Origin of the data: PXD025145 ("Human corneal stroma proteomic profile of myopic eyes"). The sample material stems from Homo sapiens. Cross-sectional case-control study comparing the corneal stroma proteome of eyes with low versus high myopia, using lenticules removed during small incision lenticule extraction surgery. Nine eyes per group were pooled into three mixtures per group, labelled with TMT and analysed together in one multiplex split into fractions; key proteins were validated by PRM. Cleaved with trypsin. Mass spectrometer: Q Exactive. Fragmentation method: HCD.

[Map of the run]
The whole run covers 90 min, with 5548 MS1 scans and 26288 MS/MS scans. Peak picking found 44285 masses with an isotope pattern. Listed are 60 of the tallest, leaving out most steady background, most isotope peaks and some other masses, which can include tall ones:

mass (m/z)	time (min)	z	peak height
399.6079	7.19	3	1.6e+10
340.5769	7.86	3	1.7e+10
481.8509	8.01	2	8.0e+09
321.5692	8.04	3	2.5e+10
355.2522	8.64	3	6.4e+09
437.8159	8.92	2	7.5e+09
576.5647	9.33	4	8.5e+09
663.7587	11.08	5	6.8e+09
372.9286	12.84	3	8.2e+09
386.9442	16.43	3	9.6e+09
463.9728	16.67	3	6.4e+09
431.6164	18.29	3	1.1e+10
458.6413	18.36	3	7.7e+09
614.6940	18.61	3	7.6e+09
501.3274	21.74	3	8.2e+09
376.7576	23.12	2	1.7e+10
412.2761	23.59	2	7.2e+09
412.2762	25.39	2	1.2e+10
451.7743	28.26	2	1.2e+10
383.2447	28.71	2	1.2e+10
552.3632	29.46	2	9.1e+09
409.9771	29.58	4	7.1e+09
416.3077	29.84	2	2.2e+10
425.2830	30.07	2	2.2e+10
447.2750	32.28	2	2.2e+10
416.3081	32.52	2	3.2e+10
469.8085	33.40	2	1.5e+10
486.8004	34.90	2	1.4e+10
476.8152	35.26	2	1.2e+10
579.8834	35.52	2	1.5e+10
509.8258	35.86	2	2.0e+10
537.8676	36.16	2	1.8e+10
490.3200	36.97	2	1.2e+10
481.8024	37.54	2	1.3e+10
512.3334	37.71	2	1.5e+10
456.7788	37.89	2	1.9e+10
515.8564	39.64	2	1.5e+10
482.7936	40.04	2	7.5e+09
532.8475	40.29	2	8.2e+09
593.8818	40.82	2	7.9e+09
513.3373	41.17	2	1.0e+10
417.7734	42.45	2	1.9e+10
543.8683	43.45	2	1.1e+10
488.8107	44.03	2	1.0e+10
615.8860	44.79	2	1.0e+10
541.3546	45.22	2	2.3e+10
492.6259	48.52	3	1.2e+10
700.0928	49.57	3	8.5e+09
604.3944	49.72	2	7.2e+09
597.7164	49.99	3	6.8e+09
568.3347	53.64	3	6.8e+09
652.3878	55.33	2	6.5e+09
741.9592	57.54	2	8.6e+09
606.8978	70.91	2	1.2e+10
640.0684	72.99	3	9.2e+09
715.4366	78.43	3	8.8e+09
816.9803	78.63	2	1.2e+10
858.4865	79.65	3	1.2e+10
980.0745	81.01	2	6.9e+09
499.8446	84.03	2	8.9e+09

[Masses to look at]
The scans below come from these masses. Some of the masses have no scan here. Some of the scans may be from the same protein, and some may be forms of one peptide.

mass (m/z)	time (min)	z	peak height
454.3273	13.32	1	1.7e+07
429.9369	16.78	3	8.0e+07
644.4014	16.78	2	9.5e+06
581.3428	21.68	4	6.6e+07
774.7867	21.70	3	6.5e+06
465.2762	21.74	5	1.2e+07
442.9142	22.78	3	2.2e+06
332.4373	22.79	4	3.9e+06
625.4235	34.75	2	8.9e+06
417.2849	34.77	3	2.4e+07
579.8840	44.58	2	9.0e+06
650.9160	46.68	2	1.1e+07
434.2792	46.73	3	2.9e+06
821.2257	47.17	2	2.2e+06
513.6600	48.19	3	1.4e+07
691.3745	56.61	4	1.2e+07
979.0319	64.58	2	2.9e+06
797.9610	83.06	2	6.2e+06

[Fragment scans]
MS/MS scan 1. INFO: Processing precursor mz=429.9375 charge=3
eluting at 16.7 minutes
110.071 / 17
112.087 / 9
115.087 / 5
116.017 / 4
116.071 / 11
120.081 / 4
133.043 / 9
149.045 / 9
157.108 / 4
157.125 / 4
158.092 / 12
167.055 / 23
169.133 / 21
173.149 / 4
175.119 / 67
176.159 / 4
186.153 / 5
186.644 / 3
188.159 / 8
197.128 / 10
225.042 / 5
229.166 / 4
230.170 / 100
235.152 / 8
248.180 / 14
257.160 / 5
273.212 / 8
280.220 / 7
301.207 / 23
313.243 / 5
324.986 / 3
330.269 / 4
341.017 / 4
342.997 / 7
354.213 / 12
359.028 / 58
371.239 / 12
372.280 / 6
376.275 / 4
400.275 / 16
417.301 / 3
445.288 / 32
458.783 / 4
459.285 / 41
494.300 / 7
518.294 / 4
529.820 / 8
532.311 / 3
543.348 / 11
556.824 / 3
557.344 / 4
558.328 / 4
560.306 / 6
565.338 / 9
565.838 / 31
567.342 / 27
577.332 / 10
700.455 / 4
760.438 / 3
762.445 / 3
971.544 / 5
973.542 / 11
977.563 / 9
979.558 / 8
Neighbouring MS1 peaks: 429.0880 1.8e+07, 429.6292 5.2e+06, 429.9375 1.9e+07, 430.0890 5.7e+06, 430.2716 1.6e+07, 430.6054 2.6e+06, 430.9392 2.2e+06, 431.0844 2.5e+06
Top candidate: [TMT6plex]-AVC[Carbamidomethyl]K[TMT6plex]PVR
ID confidence: good, 95%
Other possibilities: -
Matched peaks: {"175.119": "y1+", "371.239": "y3+", "494.300": "y6++", "301.207": "b1+", "400.275": "b2+", "560.306": "b3+", "459.285": "b4++", "557.344": "b6++", "157.108": "y1-H2O+", "158.092": "y1-NH3+", "257.160": "y2-NH3+", "354.213": "y3-NH3+", "273.212": "a1+", "372.280": "a2+", "532.311": "a3+", "112.087": "R-NH3 immonium", "133.043": "C(cam) immonium", "230.170": "intact tag"}

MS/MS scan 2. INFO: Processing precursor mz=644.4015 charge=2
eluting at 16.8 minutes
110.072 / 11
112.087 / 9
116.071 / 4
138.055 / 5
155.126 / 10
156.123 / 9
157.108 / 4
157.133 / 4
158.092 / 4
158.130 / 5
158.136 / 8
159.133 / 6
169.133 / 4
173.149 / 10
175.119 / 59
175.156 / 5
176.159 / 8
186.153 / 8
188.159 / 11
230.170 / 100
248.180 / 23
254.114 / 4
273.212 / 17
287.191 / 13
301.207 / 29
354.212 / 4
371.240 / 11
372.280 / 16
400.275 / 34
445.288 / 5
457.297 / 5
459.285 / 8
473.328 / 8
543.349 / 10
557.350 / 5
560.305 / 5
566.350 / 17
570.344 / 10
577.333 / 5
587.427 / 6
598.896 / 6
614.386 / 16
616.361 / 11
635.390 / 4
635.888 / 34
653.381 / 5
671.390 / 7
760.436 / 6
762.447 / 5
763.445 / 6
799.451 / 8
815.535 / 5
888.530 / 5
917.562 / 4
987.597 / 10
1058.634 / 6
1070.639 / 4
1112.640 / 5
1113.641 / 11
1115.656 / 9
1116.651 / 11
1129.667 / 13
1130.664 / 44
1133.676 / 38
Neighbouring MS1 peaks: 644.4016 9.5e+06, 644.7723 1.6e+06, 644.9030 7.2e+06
The same neutral mass as scan 1, at another charge and at about the same time. The peaks in common include that scan's b1+, b2+, b3+, b4++, b6++, y1+ and y3+.
Top candidate: [TMT6plex]-AVC[Carbamidomethyl]K[TMT6plex]PVR
ID confidence: good, 90%
Other possibilities: -
Matched peaks: {"175.119": "y1+", "371.240": "y3+", "888.530": "y5+", "987.597": "y6+", "301.207": "b1+", "400.275": "b2+", "560.305": "b3+", "917.562": "b4+", "459.285": "b4++", "557.350": "b6++", "157.108": "y1-H2O+", "158.092": "y1-NH3+", "354.212": "y3-NH3+", "273.212": "a1+", "372.280": "a2+", "635.390": "prec-H2O++", "635.888": "prec-NH3++", "112.087": "R-NH3 immonium", "230.170": "intact tag"}

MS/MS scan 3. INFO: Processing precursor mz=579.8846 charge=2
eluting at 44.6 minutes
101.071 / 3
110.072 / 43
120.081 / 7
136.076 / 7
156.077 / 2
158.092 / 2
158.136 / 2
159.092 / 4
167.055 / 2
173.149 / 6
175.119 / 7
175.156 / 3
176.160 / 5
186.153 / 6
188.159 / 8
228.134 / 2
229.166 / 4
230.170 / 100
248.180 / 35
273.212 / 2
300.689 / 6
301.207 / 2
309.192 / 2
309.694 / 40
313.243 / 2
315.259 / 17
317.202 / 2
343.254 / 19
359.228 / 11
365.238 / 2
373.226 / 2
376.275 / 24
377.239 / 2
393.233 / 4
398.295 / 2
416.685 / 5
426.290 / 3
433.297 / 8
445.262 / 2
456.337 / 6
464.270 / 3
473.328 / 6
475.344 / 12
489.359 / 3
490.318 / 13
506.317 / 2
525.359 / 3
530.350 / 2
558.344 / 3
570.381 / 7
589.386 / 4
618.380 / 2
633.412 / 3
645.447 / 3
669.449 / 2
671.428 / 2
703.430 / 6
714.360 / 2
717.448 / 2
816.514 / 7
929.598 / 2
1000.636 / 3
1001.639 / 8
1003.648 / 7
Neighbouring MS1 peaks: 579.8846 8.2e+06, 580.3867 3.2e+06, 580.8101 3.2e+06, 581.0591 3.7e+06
Top candidate: [TMT6plex]-IINVGGK[TMT6plex]
ID confidence: firm, 99%
Other possibilities: -
Matched peaks: {"376.275": "y1+", "433.297": "y2+", "490.318": "y3+", "589.386": "y4+", "703.430": "y5+", "816.514": "y6+", "343.254": "b1+", "456.337": "b2+", "570.381": "b3+", "669.449": "b4+", "315.259": "a1+", "230.170": "intact tag"}

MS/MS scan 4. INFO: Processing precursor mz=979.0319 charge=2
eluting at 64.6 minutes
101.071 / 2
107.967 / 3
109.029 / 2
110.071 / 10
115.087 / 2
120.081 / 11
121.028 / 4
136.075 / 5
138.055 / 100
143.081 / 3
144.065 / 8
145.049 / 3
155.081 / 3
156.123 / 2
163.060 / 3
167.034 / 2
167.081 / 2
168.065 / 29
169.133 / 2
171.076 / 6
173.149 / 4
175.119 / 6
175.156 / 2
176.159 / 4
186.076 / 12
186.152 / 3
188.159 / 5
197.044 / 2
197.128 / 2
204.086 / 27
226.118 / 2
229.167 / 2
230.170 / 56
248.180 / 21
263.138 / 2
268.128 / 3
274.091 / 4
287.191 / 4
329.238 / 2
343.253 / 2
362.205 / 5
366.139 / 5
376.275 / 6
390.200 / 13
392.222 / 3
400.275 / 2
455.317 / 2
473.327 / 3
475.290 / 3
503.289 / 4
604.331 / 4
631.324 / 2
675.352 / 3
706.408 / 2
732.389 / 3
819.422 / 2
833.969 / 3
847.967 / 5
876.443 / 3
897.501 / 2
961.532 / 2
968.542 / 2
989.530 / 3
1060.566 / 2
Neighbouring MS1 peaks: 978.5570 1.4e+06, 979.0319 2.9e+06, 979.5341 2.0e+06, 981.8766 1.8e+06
Top candidate: [TMT6plex]-C[Carbamidomethyl]LTQSGIAGGYK[TMT6plex]PF
ID confidence: good, 90%
Other possibilities: -
Matched peaks: {"263.138": "y2+", "897.501": "y6+", "968.542": "y7+", "390.200": "b1+", "503.289": "b2+", "604.331": "b3+", "732.389": "b4+", "819.422": "b5+", "876.443": "b6+", "989.530": "b7+", "1060.566": "b8+", "847.967": "b12++", "362.205": "a1+", "475.290": "a2+", "961.532": "a7+", "101.071": "Q immonium", "120.081": "F immonium", "136.075": "Y immonium", "230.170": "intact tag"}

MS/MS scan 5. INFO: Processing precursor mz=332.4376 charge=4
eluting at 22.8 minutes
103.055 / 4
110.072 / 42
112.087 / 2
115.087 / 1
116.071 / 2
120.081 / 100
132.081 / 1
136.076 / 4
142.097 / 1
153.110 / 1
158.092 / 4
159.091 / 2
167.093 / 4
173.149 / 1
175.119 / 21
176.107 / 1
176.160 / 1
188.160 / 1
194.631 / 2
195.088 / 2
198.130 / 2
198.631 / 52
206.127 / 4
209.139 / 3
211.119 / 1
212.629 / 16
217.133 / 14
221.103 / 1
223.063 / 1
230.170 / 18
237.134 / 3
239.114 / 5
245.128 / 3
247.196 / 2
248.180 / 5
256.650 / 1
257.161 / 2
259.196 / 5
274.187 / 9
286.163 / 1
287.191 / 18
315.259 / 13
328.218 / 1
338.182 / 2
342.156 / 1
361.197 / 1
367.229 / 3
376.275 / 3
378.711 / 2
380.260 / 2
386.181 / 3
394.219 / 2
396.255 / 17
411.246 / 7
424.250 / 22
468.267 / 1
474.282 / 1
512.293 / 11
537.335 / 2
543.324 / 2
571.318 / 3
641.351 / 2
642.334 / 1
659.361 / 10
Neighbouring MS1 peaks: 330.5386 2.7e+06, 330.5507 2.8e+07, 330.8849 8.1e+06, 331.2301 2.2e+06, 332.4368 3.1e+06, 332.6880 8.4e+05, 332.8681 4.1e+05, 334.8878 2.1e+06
Top candidate: [TMT6plex]-GHFPFTHVR
ID confidence: firm, 99%
Other possibilities: -
Matched peaks: {"175.119": "y1+", "274.187": "y2+", "411.246": "y3+", "206.127": "y3++", "512.293": "y4+", "256.650": "y4++", "659.361": "y5+", "378.711": "y6++", "287.191": "b1+", "424.250": "b2+", "212.629": "b2++", "571.318": "b3+", "286.163": "b3++", "158.092": "y1-NH3+", "257.161": "y2-NH3+", "394.219": "y3-NH3+", "641.351": "y5-H2O+", "642.334": "y5-NH3+", "259.196": "a1+", "396.255": "a2+", "543.324": "a3+", "209.139": "internal HV-CO", "211.119": "internal TH-CO", "217.133": "internal FP-CO", "221.103": "internal TH-H2O", "237.134": "internal HV", "239.114": "internal TH", "245.128": "internal FP", "338.182": "internal THV", "386.181": "internal FTH", "110.072": "H immonium", "112.087": "R-NH3 immonium", "120.081": "F immonium", "230.170": "intact tag"}

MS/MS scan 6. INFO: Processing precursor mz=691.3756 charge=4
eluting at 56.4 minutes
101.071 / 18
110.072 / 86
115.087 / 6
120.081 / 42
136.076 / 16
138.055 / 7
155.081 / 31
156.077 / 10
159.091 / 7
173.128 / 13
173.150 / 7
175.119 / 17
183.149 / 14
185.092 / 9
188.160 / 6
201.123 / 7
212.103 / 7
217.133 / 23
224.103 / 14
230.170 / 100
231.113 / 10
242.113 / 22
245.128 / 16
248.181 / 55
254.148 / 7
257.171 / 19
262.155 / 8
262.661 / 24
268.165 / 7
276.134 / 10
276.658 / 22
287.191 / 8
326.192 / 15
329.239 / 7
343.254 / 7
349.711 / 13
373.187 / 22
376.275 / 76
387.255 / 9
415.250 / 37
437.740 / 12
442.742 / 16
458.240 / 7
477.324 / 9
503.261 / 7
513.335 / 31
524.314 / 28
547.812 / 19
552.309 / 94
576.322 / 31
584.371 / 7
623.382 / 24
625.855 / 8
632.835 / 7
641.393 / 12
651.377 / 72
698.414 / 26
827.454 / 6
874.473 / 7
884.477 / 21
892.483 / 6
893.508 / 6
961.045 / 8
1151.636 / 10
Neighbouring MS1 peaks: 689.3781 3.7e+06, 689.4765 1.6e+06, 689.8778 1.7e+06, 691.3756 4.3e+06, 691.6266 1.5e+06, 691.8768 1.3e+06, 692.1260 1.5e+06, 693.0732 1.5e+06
Top candidate: [TMT6plex]-GQHVPGSPFQFTVGPLGEGGAHK[TMT6plex]
ID confidence: firm, 99%
Other possibilities: -
Matched peaks: {"376.275": "y1+", "513.335": "y2+", "257.171": "y2++", "584.371": "y3+", "641.393": "y4+", "698.414": "y5+", "349.711": "y5++", "827.454": "y6+", "884.477": "y7+", "442.742": "y7++", "547.812": "y9++", "1151.636": "y10+", "576.322": "y10++", "625.855": "y11++", "287.191": "b1+", "415.250": "b2+", "552.309": "b3+", "276.658": "b3++", "651.377": "b4+", "326.192": "b4++", "892.483": "b7+", "632.835": "b10++", "623.382": "y4-H2O+", "874.473": "b7-H2O+", "437.740": "b7-H2O++", "387.255": "a2+", "524.314": "a3+", "155.081": "internal PG", "173.128": "internal TV-CO", "185.092": "internal SP", "201.123": "internal TV", "217.133": "internal PF-CO", "224.103": "internal PGS-H2O", "242.113": "internal PGS", "245.128": "internal PF", "254.148": "internal VPG", "268.165": "internal GPL", "276.134": "internal FQ", "373.187": "internal PFQ", "101.071": "Q immonium", "110.072": "H immonium", "120.081": "F immonium", "230.170": "intact tag"}

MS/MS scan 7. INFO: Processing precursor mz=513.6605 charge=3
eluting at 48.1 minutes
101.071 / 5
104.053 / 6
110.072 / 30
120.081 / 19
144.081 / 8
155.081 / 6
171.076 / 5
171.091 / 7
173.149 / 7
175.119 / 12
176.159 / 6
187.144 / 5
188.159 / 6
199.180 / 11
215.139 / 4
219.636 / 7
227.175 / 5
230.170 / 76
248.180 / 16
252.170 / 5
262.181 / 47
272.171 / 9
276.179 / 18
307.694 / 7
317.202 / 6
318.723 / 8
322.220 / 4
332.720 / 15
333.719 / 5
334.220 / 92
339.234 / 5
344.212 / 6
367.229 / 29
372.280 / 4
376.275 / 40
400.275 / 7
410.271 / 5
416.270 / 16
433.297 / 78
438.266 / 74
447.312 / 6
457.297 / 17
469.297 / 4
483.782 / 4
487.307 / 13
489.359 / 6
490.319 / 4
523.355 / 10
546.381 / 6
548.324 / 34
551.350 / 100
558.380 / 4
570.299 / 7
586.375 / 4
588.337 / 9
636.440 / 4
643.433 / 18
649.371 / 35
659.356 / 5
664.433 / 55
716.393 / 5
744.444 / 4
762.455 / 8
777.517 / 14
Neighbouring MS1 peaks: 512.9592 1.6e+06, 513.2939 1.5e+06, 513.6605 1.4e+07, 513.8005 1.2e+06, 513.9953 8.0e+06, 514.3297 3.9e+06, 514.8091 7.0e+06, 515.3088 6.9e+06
Top candidate: [TMT6plex]-HAIILLTDGK[TMT6plex]
ID confidence: firm, 99%
Other possibilities: -
Matched peaks: {"376.275": "y1+", "433.297": "y2+", "548.324": "y3+", "649.371": "y4+", "762.455": "y5+", "367.229": "b1+", "438.266": "b2+", "219.636": "b2++", "551.350": "b3+", "276.179": "b3++", "664.433": "b4+", "332.720": "b4++", "777.517": "b5+", "416.270": "y2-NH3+", "744.444": "y5-H2O+", "339.234": "a1+", "410.271": "a2+", "523.355": "a3+", "636.440": "a4+", "187.144": "internal LT-CO", "199.180": "internal II-CO", "215.139": "internal LT", "227.175": "internal II", "110.072": "H immonium", "230.170": "intact tag"}

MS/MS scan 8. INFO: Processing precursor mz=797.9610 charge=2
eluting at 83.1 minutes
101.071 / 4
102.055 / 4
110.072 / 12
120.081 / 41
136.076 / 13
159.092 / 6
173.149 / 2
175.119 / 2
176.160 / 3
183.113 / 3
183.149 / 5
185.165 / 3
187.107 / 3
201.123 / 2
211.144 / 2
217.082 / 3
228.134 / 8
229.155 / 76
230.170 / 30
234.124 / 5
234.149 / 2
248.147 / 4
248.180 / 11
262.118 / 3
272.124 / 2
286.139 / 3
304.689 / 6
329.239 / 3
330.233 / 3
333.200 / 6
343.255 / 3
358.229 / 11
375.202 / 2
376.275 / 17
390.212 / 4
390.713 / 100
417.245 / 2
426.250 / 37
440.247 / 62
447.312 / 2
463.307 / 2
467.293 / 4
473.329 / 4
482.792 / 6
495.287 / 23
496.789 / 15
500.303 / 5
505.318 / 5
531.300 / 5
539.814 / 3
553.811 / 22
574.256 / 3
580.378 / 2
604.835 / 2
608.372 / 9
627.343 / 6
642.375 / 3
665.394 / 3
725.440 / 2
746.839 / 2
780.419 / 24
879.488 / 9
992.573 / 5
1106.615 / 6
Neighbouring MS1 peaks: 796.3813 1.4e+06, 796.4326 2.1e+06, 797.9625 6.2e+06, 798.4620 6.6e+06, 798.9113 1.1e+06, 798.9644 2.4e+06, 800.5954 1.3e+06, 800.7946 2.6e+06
Top candidate: [TMT6plex]-QHLGDVLNFLPL
ID confidence: firm, 99%
Other possibilities: -
Matched peaks: {"229.155": "y2+", "358.229": "b1+", "495.287": "b2+", "608.372": "b3+", "665.394": "b4+", "780.419": "b5+", "879.488": "b6+", "440.247": "b6++", "992.573": "b7+", "496.789": "b7++", "1106.615": "b8+", "553.811": "b8++", "627.343": "b9++", "211.144": "y2-H2O+", "330.233": "a1+", "467.293": "a2+", "580.378": "a3+", "228.134": "internal LN", "234.124": "internal NF-CO", "262.118": "internal NF", "272.124": "internal GDV", "286.139": "internal LGD", "375.202": "internal LNF", "101.071": "Q immonium", "110.072": "H immonium", "120.081": "F immonium", "230.170": "intact tag"}

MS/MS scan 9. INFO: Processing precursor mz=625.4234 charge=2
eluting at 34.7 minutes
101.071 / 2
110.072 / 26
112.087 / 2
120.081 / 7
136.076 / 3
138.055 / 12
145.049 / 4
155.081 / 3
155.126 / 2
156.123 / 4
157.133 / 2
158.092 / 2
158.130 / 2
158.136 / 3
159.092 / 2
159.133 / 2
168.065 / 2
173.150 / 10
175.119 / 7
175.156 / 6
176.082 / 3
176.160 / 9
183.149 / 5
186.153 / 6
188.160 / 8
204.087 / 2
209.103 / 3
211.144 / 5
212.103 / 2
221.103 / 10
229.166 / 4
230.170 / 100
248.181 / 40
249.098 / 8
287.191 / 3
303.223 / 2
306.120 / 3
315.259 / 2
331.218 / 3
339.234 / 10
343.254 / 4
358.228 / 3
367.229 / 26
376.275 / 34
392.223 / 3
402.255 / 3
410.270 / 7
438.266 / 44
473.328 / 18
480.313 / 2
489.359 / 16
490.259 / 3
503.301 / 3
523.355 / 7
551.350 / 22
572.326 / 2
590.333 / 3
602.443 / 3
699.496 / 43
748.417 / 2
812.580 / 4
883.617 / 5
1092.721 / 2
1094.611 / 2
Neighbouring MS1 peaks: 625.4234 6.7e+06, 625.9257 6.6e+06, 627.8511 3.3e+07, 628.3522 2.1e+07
Top candidate: [TMT6plex]-HAIPIIK[TMT6plex]
ID confidence: firm, 99%
Other possibilities: -
Matched peaks: {"376.275": "y1+", "489.359": "y2+", "602.443": "y3+", "699.496": "y4+", "812.580": "y5+", "883.617": "y6+", "367.229": "b1+", "438.266": "b2+", "551.350": "b3+", "339.234": "a1+", "410.270": "a2+", "523.355": "a3+", "183.149": "internal IP-CO", "211.144": "internal IP", "110.072": "H immonium", "230.170": "intact tag"}

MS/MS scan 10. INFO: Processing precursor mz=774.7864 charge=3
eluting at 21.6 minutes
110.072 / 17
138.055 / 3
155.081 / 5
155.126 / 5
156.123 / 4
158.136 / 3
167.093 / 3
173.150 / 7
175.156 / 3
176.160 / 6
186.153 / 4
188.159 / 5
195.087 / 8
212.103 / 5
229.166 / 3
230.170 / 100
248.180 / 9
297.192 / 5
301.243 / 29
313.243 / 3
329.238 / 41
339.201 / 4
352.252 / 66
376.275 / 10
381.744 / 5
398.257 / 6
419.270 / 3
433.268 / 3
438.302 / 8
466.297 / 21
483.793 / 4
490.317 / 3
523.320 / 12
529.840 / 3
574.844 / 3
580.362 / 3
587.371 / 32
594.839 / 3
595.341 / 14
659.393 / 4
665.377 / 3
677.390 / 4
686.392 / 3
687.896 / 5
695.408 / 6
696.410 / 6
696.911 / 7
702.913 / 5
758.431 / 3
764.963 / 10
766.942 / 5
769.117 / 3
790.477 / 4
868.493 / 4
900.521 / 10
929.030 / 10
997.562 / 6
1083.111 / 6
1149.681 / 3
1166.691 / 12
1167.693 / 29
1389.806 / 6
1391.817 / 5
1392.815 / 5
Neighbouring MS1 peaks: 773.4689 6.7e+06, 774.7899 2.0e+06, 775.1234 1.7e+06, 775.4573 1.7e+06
Top candidate: [TMT6plex]-VHGPGIQSGTTNK[TMT6plex]PNK[TMT6plex]
ID confidence: firm, 99%
Other possibilities: -
Matched peaks: {"376.275": "y1+", "490.317": "y2+", "587.371": "y3+", "529.840": "y5++", "580.362": "y6++", "659.393": "y8++", "702.913": "y9++", "766.942": "y10++", "900.521": "y13++", "929.030": "y14++", "997.562": "y15++", "665.377": "y15+++", "329.238": "b1+", "466.297": "b2+", "523.320": "b3+", "677.390": "b5+", "339.201": "b5++", "790.477": "b6+", "868.493": "b13++", "758.431": "y10-NH3++", "301.243": "a1+", "438.302": "a2+", "769.117": "prec-NH3+++", "212.103": "internal GPG", "110.072": "H immonium", "230.170": "intact tag"}

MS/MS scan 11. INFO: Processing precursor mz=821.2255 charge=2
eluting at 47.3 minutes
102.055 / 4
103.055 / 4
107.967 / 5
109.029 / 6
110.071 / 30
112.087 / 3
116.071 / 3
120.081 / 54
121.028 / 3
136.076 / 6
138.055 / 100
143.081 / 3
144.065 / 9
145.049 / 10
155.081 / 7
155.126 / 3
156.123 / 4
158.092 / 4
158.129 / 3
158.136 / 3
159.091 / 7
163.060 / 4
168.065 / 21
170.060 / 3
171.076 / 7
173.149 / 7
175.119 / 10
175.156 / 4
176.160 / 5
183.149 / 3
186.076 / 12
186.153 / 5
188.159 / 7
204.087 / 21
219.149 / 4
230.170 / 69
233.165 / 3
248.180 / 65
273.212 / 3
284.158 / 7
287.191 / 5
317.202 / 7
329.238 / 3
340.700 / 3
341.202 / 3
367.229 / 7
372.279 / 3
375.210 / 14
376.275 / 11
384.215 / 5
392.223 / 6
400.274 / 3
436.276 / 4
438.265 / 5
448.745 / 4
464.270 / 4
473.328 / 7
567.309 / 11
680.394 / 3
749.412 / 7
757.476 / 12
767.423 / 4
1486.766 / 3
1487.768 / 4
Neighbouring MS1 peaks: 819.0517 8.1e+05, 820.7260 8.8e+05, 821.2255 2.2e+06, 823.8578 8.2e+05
Top candidate: no confident match

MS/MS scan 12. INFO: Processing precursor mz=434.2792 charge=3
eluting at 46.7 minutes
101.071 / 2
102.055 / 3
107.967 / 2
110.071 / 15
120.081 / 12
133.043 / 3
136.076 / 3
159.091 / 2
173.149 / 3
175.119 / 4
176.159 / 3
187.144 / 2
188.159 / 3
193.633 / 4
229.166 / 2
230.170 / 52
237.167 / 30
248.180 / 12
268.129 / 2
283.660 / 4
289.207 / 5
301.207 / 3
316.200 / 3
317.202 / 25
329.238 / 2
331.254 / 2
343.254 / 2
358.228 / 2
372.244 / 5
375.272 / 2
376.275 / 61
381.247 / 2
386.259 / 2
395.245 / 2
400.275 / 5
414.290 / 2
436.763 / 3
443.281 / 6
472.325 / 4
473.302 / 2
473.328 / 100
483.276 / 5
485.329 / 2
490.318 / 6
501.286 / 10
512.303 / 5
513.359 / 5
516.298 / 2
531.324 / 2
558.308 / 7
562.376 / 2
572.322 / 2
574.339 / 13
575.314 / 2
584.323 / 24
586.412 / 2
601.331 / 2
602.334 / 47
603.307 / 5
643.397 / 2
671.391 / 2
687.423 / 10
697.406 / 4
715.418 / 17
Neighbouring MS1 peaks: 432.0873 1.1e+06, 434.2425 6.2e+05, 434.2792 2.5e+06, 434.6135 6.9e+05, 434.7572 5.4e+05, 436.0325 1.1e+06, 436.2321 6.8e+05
Top candidate: [TMT6plex]-SPSTLLPK[TMT6plex]
ID confidence: firm, 98%
Other possibilities: -
Matched peaks: {"376.275": "y1+", "473.328": "y2+", "237.167": "y2++", "586.412": "y3+", "317.202": "b1+", "501.286": "b3+", "602.334": "b4+", "715.418": "b5+", "483.276": "b3-H2O+", "584.323": "b4-H2O+", "697.406": "b5-H2O+", "289.207": "a1+", "386.259": "a2+", "574.339": "a4+", "687.423": "a5+", "512.303": "internal PSTLL", "230.170": "intact tag"}

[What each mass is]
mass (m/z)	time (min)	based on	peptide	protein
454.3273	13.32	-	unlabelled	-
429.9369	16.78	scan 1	[TMT6plex]-AVC[Carbamidomethyl]K[TMT6plex]PVR	C2
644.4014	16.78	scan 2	[TMT6plex]-AVC[Carbamidomethyl]K[TMT6plex]PVR	C2
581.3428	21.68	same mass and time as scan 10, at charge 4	[TMT6plex]-VHGPGIQSGTTNK[TMT6plex]PNK[TMT6plex]	FLNA
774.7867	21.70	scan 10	[TMT6plex]-VHGPGIQSGTTNK[TMT6plex]PNK[TMT6plex]	FLNA
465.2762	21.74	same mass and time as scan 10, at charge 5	[TMT6plex]-VHGPGIQSGTTNK[TMT6plex]PNK[TMT6plex]	FLNA
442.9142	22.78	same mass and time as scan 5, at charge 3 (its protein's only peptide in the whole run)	[TMT6plex]-GHFPFTHVR	CRK (rests on one peptide)
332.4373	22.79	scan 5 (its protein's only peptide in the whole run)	[TMT6plex]-GHFPFTHVR	CRK (rests on one peptide)
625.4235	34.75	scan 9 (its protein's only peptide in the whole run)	[TMT6plex]-HAIPIIK[TMT6plex]	DDX3X (or a close relative) (rests on one peptide)
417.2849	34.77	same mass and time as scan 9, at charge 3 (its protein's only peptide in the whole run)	[TMT6plex]-HAIPIIK[TMT6plex]	DDX3X (or a close relative) (rests on one peptide)
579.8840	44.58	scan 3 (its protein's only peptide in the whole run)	[TMT6plex]-IINVGGK[TMT6plex]	RAB4A (rests on one peptide)
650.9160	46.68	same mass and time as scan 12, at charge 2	[TMT6plex]-SPSTLLPK[TMT6plex]	MAP4
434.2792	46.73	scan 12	[TMT6plex]-SPSTLLPK[TMT6plex]	MAP4
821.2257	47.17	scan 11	unlabelled	-
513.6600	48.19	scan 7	[TMT6plex]-HAIILLTDGK[TMT6plex]	C2
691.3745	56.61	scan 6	[TMT6plex]-GQHVPGSPFQFTVGPLGEGGAHK[TMT6plex]	FLNA (or a close relative)
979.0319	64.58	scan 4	[TMT6plex]-C[Carbamidomethyl]LTQSGIAGGYK[TMT6plex]PF	SRI
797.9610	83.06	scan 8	[TMT6plex]-QHLGDVLNFLPL	C2

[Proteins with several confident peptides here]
- Scans 1, 2, 7 and 8: 3 peptides of Complement C2 (C2, P06681). These scans cover residues 82-88, 369-378 and 741-752 of its 752 residues.
- Scans 6 and 10: 2 peptides of Filamin-A (FLNA, P21333). These scans cover residues 1360-1375 and 2218-2240 of its 2647 residues. 1 of the peptides could also come from a close relative.